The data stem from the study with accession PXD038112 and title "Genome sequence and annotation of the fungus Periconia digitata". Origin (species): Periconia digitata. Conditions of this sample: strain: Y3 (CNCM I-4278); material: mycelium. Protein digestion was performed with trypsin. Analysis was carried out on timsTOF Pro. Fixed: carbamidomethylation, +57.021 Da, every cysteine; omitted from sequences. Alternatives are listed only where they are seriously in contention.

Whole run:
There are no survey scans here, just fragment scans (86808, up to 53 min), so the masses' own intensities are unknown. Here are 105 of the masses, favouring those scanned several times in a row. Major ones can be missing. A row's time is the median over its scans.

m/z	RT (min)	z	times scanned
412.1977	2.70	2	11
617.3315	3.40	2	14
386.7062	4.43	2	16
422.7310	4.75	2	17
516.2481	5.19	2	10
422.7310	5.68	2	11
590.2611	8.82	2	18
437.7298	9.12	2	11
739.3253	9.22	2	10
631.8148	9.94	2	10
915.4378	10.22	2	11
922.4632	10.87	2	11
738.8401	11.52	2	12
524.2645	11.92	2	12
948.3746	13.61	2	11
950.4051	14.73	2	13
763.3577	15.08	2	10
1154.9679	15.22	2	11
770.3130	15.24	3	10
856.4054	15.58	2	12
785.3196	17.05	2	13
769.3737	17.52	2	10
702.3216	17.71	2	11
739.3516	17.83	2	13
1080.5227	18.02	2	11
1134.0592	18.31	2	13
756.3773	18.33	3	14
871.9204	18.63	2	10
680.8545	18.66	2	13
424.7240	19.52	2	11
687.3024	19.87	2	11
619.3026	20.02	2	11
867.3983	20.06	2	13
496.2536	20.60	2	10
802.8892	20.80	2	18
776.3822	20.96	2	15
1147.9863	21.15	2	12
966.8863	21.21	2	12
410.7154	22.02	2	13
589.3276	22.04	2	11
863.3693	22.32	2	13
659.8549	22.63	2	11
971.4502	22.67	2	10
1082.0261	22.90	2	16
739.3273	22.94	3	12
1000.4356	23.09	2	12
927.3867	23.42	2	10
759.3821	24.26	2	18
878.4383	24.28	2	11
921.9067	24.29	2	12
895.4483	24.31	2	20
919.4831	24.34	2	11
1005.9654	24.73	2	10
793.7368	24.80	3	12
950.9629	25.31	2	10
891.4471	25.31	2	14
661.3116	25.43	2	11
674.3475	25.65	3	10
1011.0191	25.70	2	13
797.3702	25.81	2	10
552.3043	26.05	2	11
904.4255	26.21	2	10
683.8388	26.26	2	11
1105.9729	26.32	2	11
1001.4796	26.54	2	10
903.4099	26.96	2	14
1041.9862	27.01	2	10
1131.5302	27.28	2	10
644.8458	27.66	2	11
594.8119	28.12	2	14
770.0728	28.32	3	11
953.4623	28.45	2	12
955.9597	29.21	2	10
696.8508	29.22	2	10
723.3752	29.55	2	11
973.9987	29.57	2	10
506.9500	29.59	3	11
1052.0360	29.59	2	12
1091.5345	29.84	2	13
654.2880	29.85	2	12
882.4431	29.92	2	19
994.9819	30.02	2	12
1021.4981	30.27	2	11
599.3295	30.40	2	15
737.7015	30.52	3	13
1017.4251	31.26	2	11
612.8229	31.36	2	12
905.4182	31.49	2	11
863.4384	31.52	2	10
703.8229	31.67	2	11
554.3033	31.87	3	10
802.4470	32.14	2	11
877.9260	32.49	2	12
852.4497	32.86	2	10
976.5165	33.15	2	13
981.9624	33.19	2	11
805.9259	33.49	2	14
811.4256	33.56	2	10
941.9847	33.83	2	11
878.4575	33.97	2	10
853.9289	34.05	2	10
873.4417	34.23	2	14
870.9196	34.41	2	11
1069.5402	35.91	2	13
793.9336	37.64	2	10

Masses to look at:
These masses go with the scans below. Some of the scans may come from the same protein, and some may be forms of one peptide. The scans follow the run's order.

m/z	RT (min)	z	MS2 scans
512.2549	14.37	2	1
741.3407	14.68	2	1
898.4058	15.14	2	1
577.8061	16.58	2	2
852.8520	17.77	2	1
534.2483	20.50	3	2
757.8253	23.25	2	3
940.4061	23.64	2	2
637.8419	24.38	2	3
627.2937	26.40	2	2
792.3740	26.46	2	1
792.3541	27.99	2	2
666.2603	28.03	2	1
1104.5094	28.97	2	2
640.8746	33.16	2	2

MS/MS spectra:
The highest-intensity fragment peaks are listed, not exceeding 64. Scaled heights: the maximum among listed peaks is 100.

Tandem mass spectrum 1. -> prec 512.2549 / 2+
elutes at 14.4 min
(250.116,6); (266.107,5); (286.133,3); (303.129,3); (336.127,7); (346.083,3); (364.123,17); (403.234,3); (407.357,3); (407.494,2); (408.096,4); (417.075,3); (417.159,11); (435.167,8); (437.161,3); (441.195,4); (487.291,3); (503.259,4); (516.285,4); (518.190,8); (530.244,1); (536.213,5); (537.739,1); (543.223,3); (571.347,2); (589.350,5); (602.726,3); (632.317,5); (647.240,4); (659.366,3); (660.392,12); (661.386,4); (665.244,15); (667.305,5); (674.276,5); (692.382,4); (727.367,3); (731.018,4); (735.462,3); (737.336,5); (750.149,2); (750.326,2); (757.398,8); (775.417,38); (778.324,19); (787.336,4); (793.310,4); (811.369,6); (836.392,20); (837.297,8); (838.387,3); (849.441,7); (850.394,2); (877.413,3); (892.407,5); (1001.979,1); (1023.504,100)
Proposed peptide: [-17.0265]-QHDATELVK, near certain
Marked peaks: 336.127 is a3 | 364.123 is b3 | 417.159 is b4-H2O | 435.167 is b4 | 503.259 is precursor-H2O 2+ | 518.190 is b5-H2O | 536.213 is b5 | 571.347 is y5-H2O | 589.350 is y5 | 647.240 is b6-H2O | 660.392 is y6 | 665.244 is b6 | 757.398 is y7-H2O | 775.417 is y7 | 778.324 is b7 | 877.413 is b8 | 1023.504 is precursor

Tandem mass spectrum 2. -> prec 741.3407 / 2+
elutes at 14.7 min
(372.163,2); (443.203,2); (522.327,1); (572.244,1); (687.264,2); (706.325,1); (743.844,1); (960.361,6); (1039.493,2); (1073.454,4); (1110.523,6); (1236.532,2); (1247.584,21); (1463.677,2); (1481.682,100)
Proposed peptide: AYHAEDSADIYVK, near certain
Marked peaks: 372.163 is b3 | 443.203 is b4 | 522.327 is y4 | 572.244 is b5 | 687.264 is b6 | 960.361 is b9 | 1039.493 is y9 | 1073.454 is b10 | 1110.523 is y10 | 1236.532 is b11 | 1247.584 is y11 | 1481.682 is precursor

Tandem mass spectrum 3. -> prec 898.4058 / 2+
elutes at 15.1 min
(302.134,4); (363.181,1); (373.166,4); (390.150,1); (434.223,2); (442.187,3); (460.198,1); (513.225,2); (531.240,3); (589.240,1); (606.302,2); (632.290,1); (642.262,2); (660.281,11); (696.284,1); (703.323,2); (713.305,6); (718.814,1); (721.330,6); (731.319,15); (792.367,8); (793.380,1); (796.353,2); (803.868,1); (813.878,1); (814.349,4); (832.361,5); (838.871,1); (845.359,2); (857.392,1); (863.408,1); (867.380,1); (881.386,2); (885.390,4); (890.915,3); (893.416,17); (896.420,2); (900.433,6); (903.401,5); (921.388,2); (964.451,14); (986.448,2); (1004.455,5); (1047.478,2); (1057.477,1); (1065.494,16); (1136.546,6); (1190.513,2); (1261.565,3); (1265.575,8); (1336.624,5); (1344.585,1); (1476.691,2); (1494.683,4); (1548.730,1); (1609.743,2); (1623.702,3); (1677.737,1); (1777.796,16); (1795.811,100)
Proposed peptide: TAEASAEATATADATADTK, near certain
Marked peaks: 302.134 is b3 | 363.181 is y3 | 373.166 is b4 | 434.223 is y4 | 442.187 is b5-H2O | 460.198 is b5 | 513.225 is b6-H2O | 531.240 is b6 | 606.302 is y6 | 642.262 is b7-H2O | 660.281 is b7 | 703.323 is y7-H2O | 713.305 is b8-H2O | 721.330 is y7 | 731.319 is b8 | 792.367 is y8 | 803.868 is y17-NH3 2+ | 814.349 is b9-H2O | 832.361 is b9 | 838.871 is y18-H2O 2+ | 885.390 is b10-H2O | 893.416 is y9 | 903.401 is b10 | 964.451 is y10 | 986.448 is b11-H2O | 1004.455 is b11 | 1047.478 is y11-H2O | 1057.477 is b12-H2O | 1065.494 is y11 | 1136.546 is y12 | 1190.513 is b13 | 1261.565 is b14 | 1265.575 is y13 | 1336.624 is y14 | 1344.585 is b15-H2O | 1476.691 is y16-H2O | 1494.683 is y16 | 1623.702 is y17 | 1677.737 is y18-NH3 | 1795.811 is precursor

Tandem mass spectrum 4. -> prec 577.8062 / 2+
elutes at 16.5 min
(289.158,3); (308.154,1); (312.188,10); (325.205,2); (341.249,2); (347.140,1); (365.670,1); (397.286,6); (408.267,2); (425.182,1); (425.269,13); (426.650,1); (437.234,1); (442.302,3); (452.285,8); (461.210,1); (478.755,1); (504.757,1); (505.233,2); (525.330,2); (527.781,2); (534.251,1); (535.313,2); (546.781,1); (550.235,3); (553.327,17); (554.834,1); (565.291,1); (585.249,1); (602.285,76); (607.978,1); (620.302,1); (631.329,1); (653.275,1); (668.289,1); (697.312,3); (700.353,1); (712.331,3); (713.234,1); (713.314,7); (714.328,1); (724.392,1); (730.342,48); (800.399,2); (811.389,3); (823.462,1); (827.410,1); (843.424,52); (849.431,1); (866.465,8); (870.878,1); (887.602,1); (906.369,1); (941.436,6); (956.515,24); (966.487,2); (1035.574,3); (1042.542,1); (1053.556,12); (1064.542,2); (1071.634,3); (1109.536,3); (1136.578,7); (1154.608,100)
Proposed peptide: TPLLQPTDNR, near certain
Marked peaks: 289.158 is y2 | 312.188 is b3 | 365.670 is y6 2+ | 425.269 is b4 | 452.285 is int PLLQ | 478.755 is y8 2+ | 505.233 is y4 | 525.330 is a5 | 535.313 is b5-H2O | 553.327 is b5 | 585.249 is y5-NH3 | 602.285 is y5 | 712.331 is y6-H2O | 713.314 is y6-NH3 | 730.342 is y6 | 843.424 is y7 | 849.431 is b8-NH3 | 866.465 is b8 | 956.515 is y8 | 1053.556 is y9 | 1154.608 is precursor

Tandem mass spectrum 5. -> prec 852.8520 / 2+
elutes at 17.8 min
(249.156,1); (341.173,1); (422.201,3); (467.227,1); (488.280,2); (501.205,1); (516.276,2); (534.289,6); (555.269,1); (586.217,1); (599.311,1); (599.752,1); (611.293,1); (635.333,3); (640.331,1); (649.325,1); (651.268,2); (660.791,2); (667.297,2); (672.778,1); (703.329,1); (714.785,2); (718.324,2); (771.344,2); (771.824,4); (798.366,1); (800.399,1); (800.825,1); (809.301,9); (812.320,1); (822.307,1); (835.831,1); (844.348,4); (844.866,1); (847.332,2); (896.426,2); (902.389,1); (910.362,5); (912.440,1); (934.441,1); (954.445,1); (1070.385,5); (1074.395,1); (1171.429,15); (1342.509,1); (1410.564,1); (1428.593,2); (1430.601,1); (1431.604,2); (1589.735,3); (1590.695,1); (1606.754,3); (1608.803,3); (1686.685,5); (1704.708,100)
Proposed peptide: YLSGLTCTGDNCSEK, very likely
Marked peaks: 249.156 is a2 | 516.276 is b5-H2O | 534.289 is b5 | 586.217 is y10 2+ | 635.333 is b6 | 714.785 is y13 2+ | 771.344 is y14 2+ | 809.301 is y7 | 844.348 is precursor-NH3 2+ | 896.426 is b8 | 910.362 is y8 | 1070.385 is y9 | 1171.429 is y10 | 1342.509 is b12 | 1410.564 is y13-H2O | 1428.593 is y13 | 1704.708 is precursor

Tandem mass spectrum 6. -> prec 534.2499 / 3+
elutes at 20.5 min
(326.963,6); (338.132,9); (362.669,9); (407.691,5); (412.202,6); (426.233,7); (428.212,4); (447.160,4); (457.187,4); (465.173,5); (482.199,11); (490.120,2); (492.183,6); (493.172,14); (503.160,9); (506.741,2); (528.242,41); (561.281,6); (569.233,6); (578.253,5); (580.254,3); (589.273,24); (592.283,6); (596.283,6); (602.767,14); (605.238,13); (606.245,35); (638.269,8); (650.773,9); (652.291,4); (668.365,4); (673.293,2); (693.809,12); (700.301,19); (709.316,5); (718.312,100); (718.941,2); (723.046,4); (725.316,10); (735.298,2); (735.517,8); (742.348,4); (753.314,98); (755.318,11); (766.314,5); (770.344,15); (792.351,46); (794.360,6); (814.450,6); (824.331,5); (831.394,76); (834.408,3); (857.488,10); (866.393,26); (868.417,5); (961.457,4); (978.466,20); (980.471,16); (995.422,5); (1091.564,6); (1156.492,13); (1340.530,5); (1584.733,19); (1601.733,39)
Proposed peptide: QDEHLFLECQGPK, near certain
Marked peaks: 407.691 is y7-NH3 2+ | 492.183 is b4-H2O | 493.172 is b4-NH3 | 506.741 is b8 2+ | 528.242 is precursor-H2O 3+ | 578.253 is b9-NH3 2+ | 589.273 is y5 | 606.245 is b5-NH3 | 650.773 is b10 2+ | 700.301 is y6-H2O | 718.312 is y6 | 742.348 is a6 | 753.314 is b6-NH3 | 770.344 is b6 | 831.394 is y7 | 866.393 is b7-NH3 | 961.457 is y8-NH3 | 978.466 is y8 | 995.422 is b8-NH3 | 1091.564 is y9 | 1340.530 is b11-NH3

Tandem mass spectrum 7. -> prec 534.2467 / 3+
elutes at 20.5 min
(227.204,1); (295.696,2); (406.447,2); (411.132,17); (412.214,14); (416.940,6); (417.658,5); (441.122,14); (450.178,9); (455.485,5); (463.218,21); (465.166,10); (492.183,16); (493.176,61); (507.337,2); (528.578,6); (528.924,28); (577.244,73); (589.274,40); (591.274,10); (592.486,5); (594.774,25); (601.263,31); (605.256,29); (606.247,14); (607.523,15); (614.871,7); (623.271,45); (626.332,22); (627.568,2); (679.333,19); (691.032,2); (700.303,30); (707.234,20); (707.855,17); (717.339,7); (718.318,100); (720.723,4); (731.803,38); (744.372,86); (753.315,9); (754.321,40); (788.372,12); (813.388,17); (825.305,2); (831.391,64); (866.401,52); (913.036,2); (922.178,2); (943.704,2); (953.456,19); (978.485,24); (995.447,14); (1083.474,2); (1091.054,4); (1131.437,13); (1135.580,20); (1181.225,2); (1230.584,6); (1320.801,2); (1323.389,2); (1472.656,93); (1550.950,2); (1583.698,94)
The same precursor as scan 6 and at about the same time. The peaks in common include scan 6's y5, y6, y7 and y8.
Proposed peptide: QDEHLFLECQGPK, near certain
Marked peaks: 412.214 is y4-NH3 | 492.183 is b4-H2O | 493.176 is b4-NH3 | 528.578 is precursor-NH3 3+ | 589.274 is y5 | 605.256 is b5-H2O | 606.247 is b5-NH3 | 623.271 is b5 | 679.333 is y11 2+ | 700.303 is y6-H2O | 718.318 is y6 | 753.315 is b6-NH3 | 813.388 is y7-H2O | 831.391 is y7 | 866.401 is b7-NH3 | 978.485 is y8 | 995.447 is b8-NH3 | 1472.656 is y12

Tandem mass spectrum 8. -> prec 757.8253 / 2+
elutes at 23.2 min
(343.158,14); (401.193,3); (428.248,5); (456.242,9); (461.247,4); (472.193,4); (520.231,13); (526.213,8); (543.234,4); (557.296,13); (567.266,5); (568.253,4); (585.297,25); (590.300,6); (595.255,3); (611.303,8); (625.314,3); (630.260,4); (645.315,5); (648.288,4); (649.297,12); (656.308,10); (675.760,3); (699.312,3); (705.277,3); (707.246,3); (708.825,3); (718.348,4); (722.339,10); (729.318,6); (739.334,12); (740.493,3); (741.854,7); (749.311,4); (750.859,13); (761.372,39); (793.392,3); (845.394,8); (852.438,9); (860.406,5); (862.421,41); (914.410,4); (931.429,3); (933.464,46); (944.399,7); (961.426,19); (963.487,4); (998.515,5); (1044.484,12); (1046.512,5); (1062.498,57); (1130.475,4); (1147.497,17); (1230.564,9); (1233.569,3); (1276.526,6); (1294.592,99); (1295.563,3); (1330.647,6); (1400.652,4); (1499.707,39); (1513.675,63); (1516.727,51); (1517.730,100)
Proposed peptide: GYFGEDQQEQWK, near certain
Marked peaks: 461.247 is y3 | 590.300 is y4 | 718.348 is y5 | 729.318 is y11 2+ | 749.311 is precursor-NH3 2+ | 944.399 is y7-NH3 | 961.426 is y7 | 1130.475 is y9-NH3 | 1147.497 is y9 | 1294.592 is y10

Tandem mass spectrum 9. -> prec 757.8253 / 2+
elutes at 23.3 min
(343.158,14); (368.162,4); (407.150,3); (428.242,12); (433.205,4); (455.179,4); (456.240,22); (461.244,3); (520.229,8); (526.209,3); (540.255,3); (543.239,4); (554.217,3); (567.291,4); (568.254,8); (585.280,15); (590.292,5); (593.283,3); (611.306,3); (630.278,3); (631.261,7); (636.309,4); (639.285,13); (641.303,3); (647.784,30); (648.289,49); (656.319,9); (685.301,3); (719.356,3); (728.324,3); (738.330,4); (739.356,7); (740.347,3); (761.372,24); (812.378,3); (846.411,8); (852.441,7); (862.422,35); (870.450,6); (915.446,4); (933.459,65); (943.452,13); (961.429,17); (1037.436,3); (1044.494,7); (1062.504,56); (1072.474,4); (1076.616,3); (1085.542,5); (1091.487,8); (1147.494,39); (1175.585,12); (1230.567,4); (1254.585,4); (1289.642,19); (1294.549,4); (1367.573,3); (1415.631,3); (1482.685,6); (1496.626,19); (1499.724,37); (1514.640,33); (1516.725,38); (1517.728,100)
Same precursor as scan 8 and at about the same time. Recurring here: that scan's y3, y4, y7 and y9.
Proposed peptide: GYFGEDQQEQWK, near certain
Marked peaks: 368.162 is b3 | 461.244 is y3 | 554.217 is b5 | 590.292 is y4 | 639.285 is y10-NH3 2+ | 647.784 is y10 2+ | 846.411 is y6 | 961.429 is y7 | 1072.474 is y8-H2O | 1147.494 is y9 | 1294.549 is y10 | 1514.640 is precursor

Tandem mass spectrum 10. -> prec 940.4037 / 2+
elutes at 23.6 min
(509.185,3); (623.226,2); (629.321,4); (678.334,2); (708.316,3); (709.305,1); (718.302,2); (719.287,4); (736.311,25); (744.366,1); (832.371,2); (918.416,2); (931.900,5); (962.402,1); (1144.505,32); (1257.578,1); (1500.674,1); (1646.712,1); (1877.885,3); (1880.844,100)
Proposed peptide: SEYENLPESSDPDEIR, near certain
Marked peaks: 509.185 is b4 | 623.226 is b5 | 629.321 is y5 | 708.316 is a6 | 718.302 is b6-H2O | 719.287 is b6-NH3 | 736.311 is b6 | 832.371 is y14 2+ | 918.416 is y8 | 931.900 is precursor-NH3 2+ | 962.402 is b8 | 1144.505 is y10 | 1257.578 is y11 | 1500.674 is y13 | 1646.712 is y14-NH3

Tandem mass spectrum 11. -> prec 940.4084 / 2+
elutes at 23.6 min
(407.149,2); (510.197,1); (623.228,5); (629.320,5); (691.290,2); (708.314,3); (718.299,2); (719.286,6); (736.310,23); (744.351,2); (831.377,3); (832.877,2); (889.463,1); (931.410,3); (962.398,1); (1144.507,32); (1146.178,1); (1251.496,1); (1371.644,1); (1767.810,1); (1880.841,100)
Same precursor as scan 10 and at about the same time. Shared peaks include that scan's b5, b6, b8, y5 and y10.
Proposed peptide: SEYENLPESSDPDEIR, very likely
Marked peaks: 623.228 is b5 | 629.320 is y5 | 708.314 is a6 | 718.299 is b6-H2O | 719.286 is b6-NH3 | 736.310 is b6 | 744.351 is y6 | 831.377 is y7 | 931.410 is precursor-H2O 2+ | 962.398 is b8 | 1144.507 is y10 | 1251.496 is b11 | 1371.644 is y12

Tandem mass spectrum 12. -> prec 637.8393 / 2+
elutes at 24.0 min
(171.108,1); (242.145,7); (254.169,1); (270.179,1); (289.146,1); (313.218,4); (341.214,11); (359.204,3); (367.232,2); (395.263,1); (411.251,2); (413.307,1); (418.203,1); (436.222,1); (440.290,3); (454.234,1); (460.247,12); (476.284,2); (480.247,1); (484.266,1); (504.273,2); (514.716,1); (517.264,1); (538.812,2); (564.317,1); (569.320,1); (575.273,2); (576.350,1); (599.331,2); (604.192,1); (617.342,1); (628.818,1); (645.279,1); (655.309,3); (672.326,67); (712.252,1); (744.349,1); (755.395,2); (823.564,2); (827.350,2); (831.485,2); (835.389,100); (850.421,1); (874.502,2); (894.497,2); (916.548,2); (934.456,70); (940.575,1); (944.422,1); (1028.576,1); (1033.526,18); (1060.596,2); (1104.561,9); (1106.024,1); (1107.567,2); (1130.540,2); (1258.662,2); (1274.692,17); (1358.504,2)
Proposed peptide: GIAVVYPDTSPR, near certain
Marked peaks: 242.145 is b3 | 270.179 is int AVV | 341.214 is b4 | 359.204 is y3 | 418.203 is y7 2+ | 440.290 is b5 | 460.247 is y4 | 517.264 is y9 2+ | 575.273 is y5 | 655.309 is y6-NH3 | 672.326 is y6 | 835.389 is y7 | 934.456 is y8 | 1033.526 is y9 | 1104.561 is y10

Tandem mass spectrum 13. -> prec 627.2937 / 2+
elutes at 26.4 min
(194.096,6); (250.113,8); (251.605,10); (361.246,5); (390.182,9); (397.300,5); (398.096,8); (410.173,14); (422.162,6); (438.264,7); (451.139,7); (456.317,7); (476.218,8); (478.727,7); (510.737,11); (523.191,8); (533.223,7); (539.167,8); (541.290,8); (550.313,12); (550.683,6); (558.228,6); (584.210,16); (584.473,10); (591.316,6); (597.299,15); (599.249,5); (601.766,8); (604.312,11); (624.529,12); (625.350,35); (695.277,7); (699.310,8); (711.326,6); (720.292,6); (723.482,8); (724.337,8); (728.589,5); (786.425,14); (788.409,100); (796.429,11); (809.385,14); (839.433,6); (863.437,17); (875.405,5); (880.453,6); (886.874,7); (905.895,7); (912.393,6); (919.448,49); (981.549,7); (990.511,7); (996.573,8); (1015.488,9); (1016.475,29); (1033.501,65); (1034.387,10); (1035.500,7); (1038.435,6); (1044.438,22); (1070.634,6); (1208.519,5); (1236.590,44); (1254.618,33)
Proposed peptide: GYNMYTYITK, near certain
Marked peaks: 361.246 is y3 | 625.350 is y5 | 788.409 is y6 | 919.448 is y7 | 1015.488 is y8-H2O | 1016.475 is y8-NH3 | 1033.501 is y8

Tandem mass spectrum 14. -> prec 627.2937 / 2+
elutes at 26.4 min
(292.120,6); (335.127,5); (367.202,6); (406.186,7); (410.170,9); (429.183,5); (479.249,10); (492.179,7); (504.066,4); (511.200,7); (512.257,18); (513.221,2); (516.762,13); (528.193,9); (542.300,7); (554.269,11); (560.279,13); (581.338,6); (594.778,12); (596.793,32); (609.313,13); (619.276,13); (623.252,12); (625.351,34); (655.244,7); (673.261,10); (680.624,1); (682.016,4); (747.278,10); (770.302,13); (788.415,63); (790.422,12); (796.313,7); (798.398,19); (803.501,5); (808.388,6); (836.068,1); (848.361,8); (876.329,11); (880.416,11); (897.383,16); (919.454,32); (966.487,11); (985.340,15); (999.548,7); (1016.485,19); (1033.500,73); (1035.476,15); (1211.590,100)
Same precursor as scan 13 and at about the same time. The peaks in common include that scan's y5, y6, y7 and y8.
Proposed peptide: GYNMYTYITK, very likely
Marked peaks: 479.249 is int TYIT | 625.351 is y5 | 788.415 is y6 | 876.329 is b7-NH3 | 919.454 is y7 | 1016.485 is y8-NH3 | 1033.500 is y8

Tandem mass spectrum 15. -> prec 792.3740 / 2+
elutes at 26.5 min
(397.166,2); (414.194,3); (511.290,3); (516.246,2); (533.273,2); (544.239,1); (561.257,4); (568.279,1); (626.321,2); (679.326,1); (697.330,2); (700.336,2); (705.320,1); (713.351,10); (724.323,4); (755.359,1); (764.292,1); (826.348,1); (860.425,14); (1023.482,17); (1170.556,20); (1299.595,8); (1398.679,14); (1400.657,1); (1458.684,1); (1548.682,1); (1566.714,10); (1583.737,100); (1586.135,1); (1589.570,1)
Proposed peptide: GQVEFYFSDHNLK, near certain
Marked peaks: 397.166 is b4-NH3 | 414.194 is b4 | 511.290 is y4 | 544.239 is b5-NH3 | 561.257 is b5 | 626.321 is y5 | 713.351 is y6 | 724.323 is b6 | 755.359 is y12-NH3 2+ | 860.425 is y7 | 1023.482 is y8 | 1170.556 is y9 | 1299.595 is y10 | 1398.679 is y11 | 1583.737 is precursor

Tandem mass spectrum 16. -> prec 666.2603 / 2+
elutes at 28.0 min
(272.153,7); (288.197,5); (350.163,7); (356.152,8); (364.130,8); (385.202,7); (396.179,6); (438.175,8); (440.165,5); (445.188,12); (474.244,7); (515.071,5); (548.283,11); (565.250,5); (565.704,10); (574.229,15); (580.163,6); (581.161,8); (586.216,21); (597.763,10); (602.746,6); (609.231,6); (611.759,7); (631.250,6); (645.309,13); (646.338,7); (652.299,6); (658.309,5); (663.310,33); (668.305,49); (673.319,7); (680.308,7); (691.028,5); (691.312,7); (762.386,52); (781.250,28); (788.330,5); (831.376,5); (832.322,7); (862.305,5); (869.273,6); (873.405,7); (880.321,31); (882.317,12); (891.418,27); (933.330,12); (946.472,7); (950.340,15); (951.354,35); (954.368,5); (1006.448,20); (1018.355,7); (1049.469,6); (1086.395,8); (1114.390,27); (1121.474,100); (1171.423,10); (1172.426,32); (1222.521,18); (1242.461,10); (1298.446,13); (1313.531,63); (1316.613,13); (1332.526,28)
Proposed peptide: no confident match

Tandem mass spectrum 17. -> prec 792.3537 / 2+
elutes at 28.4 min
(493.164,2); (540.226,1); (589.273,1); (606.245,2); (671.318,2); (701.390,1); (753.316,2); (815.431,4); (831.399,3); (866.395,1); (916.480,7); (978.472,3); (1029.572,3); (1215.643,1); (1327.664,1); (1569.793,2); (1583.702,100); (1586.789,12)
Against scan 7, the neutral mass is about 17.03 Da lighter. Shared peaks include that scan's y5, y7 and y8. Shifted by that mass: that scan's b5 to 606.245.
Proposed peptide: [-17.0265]-QDEHLFLECQGPK, very likely
Marked peaks: 493.164 is b4 | 589.273 is y5 | 606.245 is b5 | 753.316 is b6 | 831.399 is y7 | 866.395 is b7 | 978.472 is y8 | 1583.702 is precursor

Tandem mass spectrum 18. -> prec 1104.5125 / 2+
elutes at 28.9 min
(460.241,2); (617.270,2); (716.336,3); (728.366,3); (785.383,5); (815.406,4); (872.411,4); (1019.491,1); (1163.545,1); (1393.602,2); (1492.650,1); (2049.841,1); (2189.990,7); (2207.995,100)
Proposed peptide: ASESLEVVDDGSFSGPGNEGVR, very likely
Marked peaks: 460.241 is y4 | 617.270 is b6 | 716.336 is b7 | 728.366 is y7 | 785.383 is y8 | 815.406 is b8 | 872.411 is y9 | 1019.491 is y10 | 1163.545 is y12 | 1393.602 is y14 | 1492.650 is y15 | 2207.995 is precursor

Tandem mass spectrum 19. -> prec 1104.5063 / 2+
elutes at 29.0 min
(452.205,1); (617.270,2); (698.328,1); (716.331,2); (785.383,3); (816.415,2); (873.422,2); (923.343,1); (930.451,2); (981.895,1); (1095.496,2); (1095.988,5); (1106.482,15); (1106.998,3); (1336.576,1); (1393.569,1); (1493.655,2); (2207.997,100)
Proposed peptide: ASESLEVVDDGSFSGPGNEGVR, toss-up
Marked peaks: 617.270 is b6 | 698.328 is b7-H2O | 785.383 is y8 | 930.451 is b9 | 1095.496 is precursor-H2O 2+ | 1095.988 is precursor-NH3 2+ | 1336.576 is b13 | 2207.997 is precursor

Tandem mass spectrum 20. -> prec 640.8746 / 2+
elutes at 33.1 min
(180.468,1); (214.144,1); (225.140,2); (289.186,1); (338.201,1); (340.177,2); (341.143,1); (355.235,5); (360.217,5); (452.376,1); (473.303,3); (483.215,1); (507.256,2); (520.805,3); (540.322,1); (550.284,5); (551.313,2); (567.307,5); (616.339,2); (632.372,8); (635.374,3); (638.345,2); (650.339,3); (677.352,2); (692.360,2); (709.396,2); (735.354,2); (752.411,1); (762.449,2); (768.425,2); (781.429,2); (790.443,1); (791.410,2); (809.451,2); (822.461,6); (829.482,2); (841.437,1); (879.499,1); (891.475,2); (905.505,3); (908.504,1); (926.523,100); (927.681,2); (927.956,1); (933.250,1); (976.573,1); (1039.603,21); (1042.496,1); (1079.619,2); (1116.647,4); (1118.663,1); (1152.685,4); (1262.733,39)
Proposed peptide: QLLPENLIAAAK, near certain
Marked peaks: 289.186 is y3 | 338.201 is b3-NH3 | 341.143 is int PEN | 355.235 is b3 | 360.217 is y4 | 473.303 is y5 | 567.307 is int PENLI | 632.372 is precursor-NH3 2+ | 638.345 is int PENLIA | 677.352 is b6-H2O | 790.443 is b7-H2O | 791.410 is b7-NH3 | 829.482 is y8 | 908.504 is y9-H2O | 926.523 is y9 | 1039.603 is y10 | 1116.647 is b11-H2O | 1152.685 is y11

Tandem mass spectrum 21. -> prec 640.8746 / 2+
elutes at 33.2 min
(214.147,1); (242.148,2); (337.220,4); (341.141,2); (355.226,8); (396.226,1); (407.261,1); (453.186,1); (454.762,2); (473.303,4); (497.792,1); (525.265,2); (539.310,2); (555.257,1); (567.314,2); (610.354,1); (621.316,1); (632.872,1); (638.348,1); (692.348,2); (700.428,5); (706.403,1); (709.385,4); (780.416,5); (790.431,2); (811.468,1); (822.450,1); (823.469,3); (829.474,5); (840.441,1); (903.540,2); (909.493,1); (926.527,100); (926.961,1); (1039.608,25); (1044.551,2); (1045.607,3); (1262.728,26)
Same precursor as scan 20 and at about the same time. Recurring here: that scan's b3, y5, y8, y9 and y10.
Proposed peptide: QLLPENLIAAAK, very likely
Marked peaks: 242.148 is b2 | 337.220 is b3-H2O | 341.141 is int PEN | 355.226 is b3 | 454.762 is y9-H2O 2+ | 473.303 is y5 | 567.314 is int PENLI | 638.348 is int PENLIA | 700.428 is y7 | 790.431 is b7-H2O | 811.468 is y8-H2O | 829.474 is y8 | 903.540 is b8-H2O | 909.493 is y9-NH3 | 926.527 is y9 | 1039.608 is y10 | 1045.607 is b10-H2O

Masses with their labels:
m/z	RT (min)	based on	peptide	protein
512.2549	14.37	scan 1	[-17.0265]-QHDATELVK	S-formylglutathione hydrolase (A0A9W4XWE6)
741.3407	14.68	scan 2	AYHAEDSADIYVK	Uncharacterized protein (A0A9W4XCY7)
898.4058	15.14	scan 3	TAEASAEATATADATADTK	Uncharacterized protein (A0A9W4XCY7)
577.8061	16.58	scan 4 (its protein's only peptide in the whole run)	TPLLQPTDNR	Major facilitator superfamily (MFS) profile domain-containing protein (A0A9W4U3M5) (rests on one peptide)
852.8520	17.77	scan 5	YLSGLTCTGDNCSEK	S-formylglutathione hydrolase (A0A9W4XWE6)
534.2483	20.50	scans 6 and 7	QDEHLFLECQGPK	Uncharacterized protein (A0A9W4XCY7)
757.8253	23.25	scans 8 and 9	GYFGEDQQEQWK	S-formylglutathione hydrolase (A0A9W4XWE6)
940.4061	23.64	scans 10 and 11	SEYENLPESSDPDEIR	Uncharacterized protein (A0A9W4XCY7)
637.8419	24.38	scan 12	GIAVVYPDTSPR	S-formylglutathione hydrolase (A0A9W4XWE6)
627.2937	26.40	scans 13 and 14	GYNMYTYITK	S-formylglutathione hydrolase (A0A9W4XWE6)
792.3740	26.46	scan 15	GQVEFYFSDHNLK	Uncharacterized protein (A0A9W4XCY7)
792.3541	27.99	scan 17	[-17.0265]-QDEHLFLECQGPK	Uncharacterized protein (A0A9W4XCY7)
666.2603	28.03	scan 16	no label	-
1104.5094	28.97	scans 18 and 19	ASESLEVVDDGSFSGPGNEGVR	Uncharacterized protein (A0A9W4XCY7)
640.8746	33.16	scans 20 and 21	QLLPENLIAAAK	S-formylglutathione hydrolase (A0A9W4XWE6)

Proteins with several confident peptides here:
- Scans 1, 5, 8, 9, 12, 13, 14, 20 and 21: 6 peptides of S-formylglutathione hydrolase (PDIGIT_LOCUS8975, A0A9W4XWE6). These scans cover residues 87-101, 112-123, 154-163, 228-248 and 271-282 of its 322 residues.
- Scans 2, 3, 6, 7, 10, 11, 15, 17 and 18: 6 peptides of Uncharacterized protein (PDIGIT_LOCUS276, A0A9W4XCY7). These scans cover residues 33-51, 107-148, 178-199 and 230-242 of its 426 residues. Scan 19 may belong here too.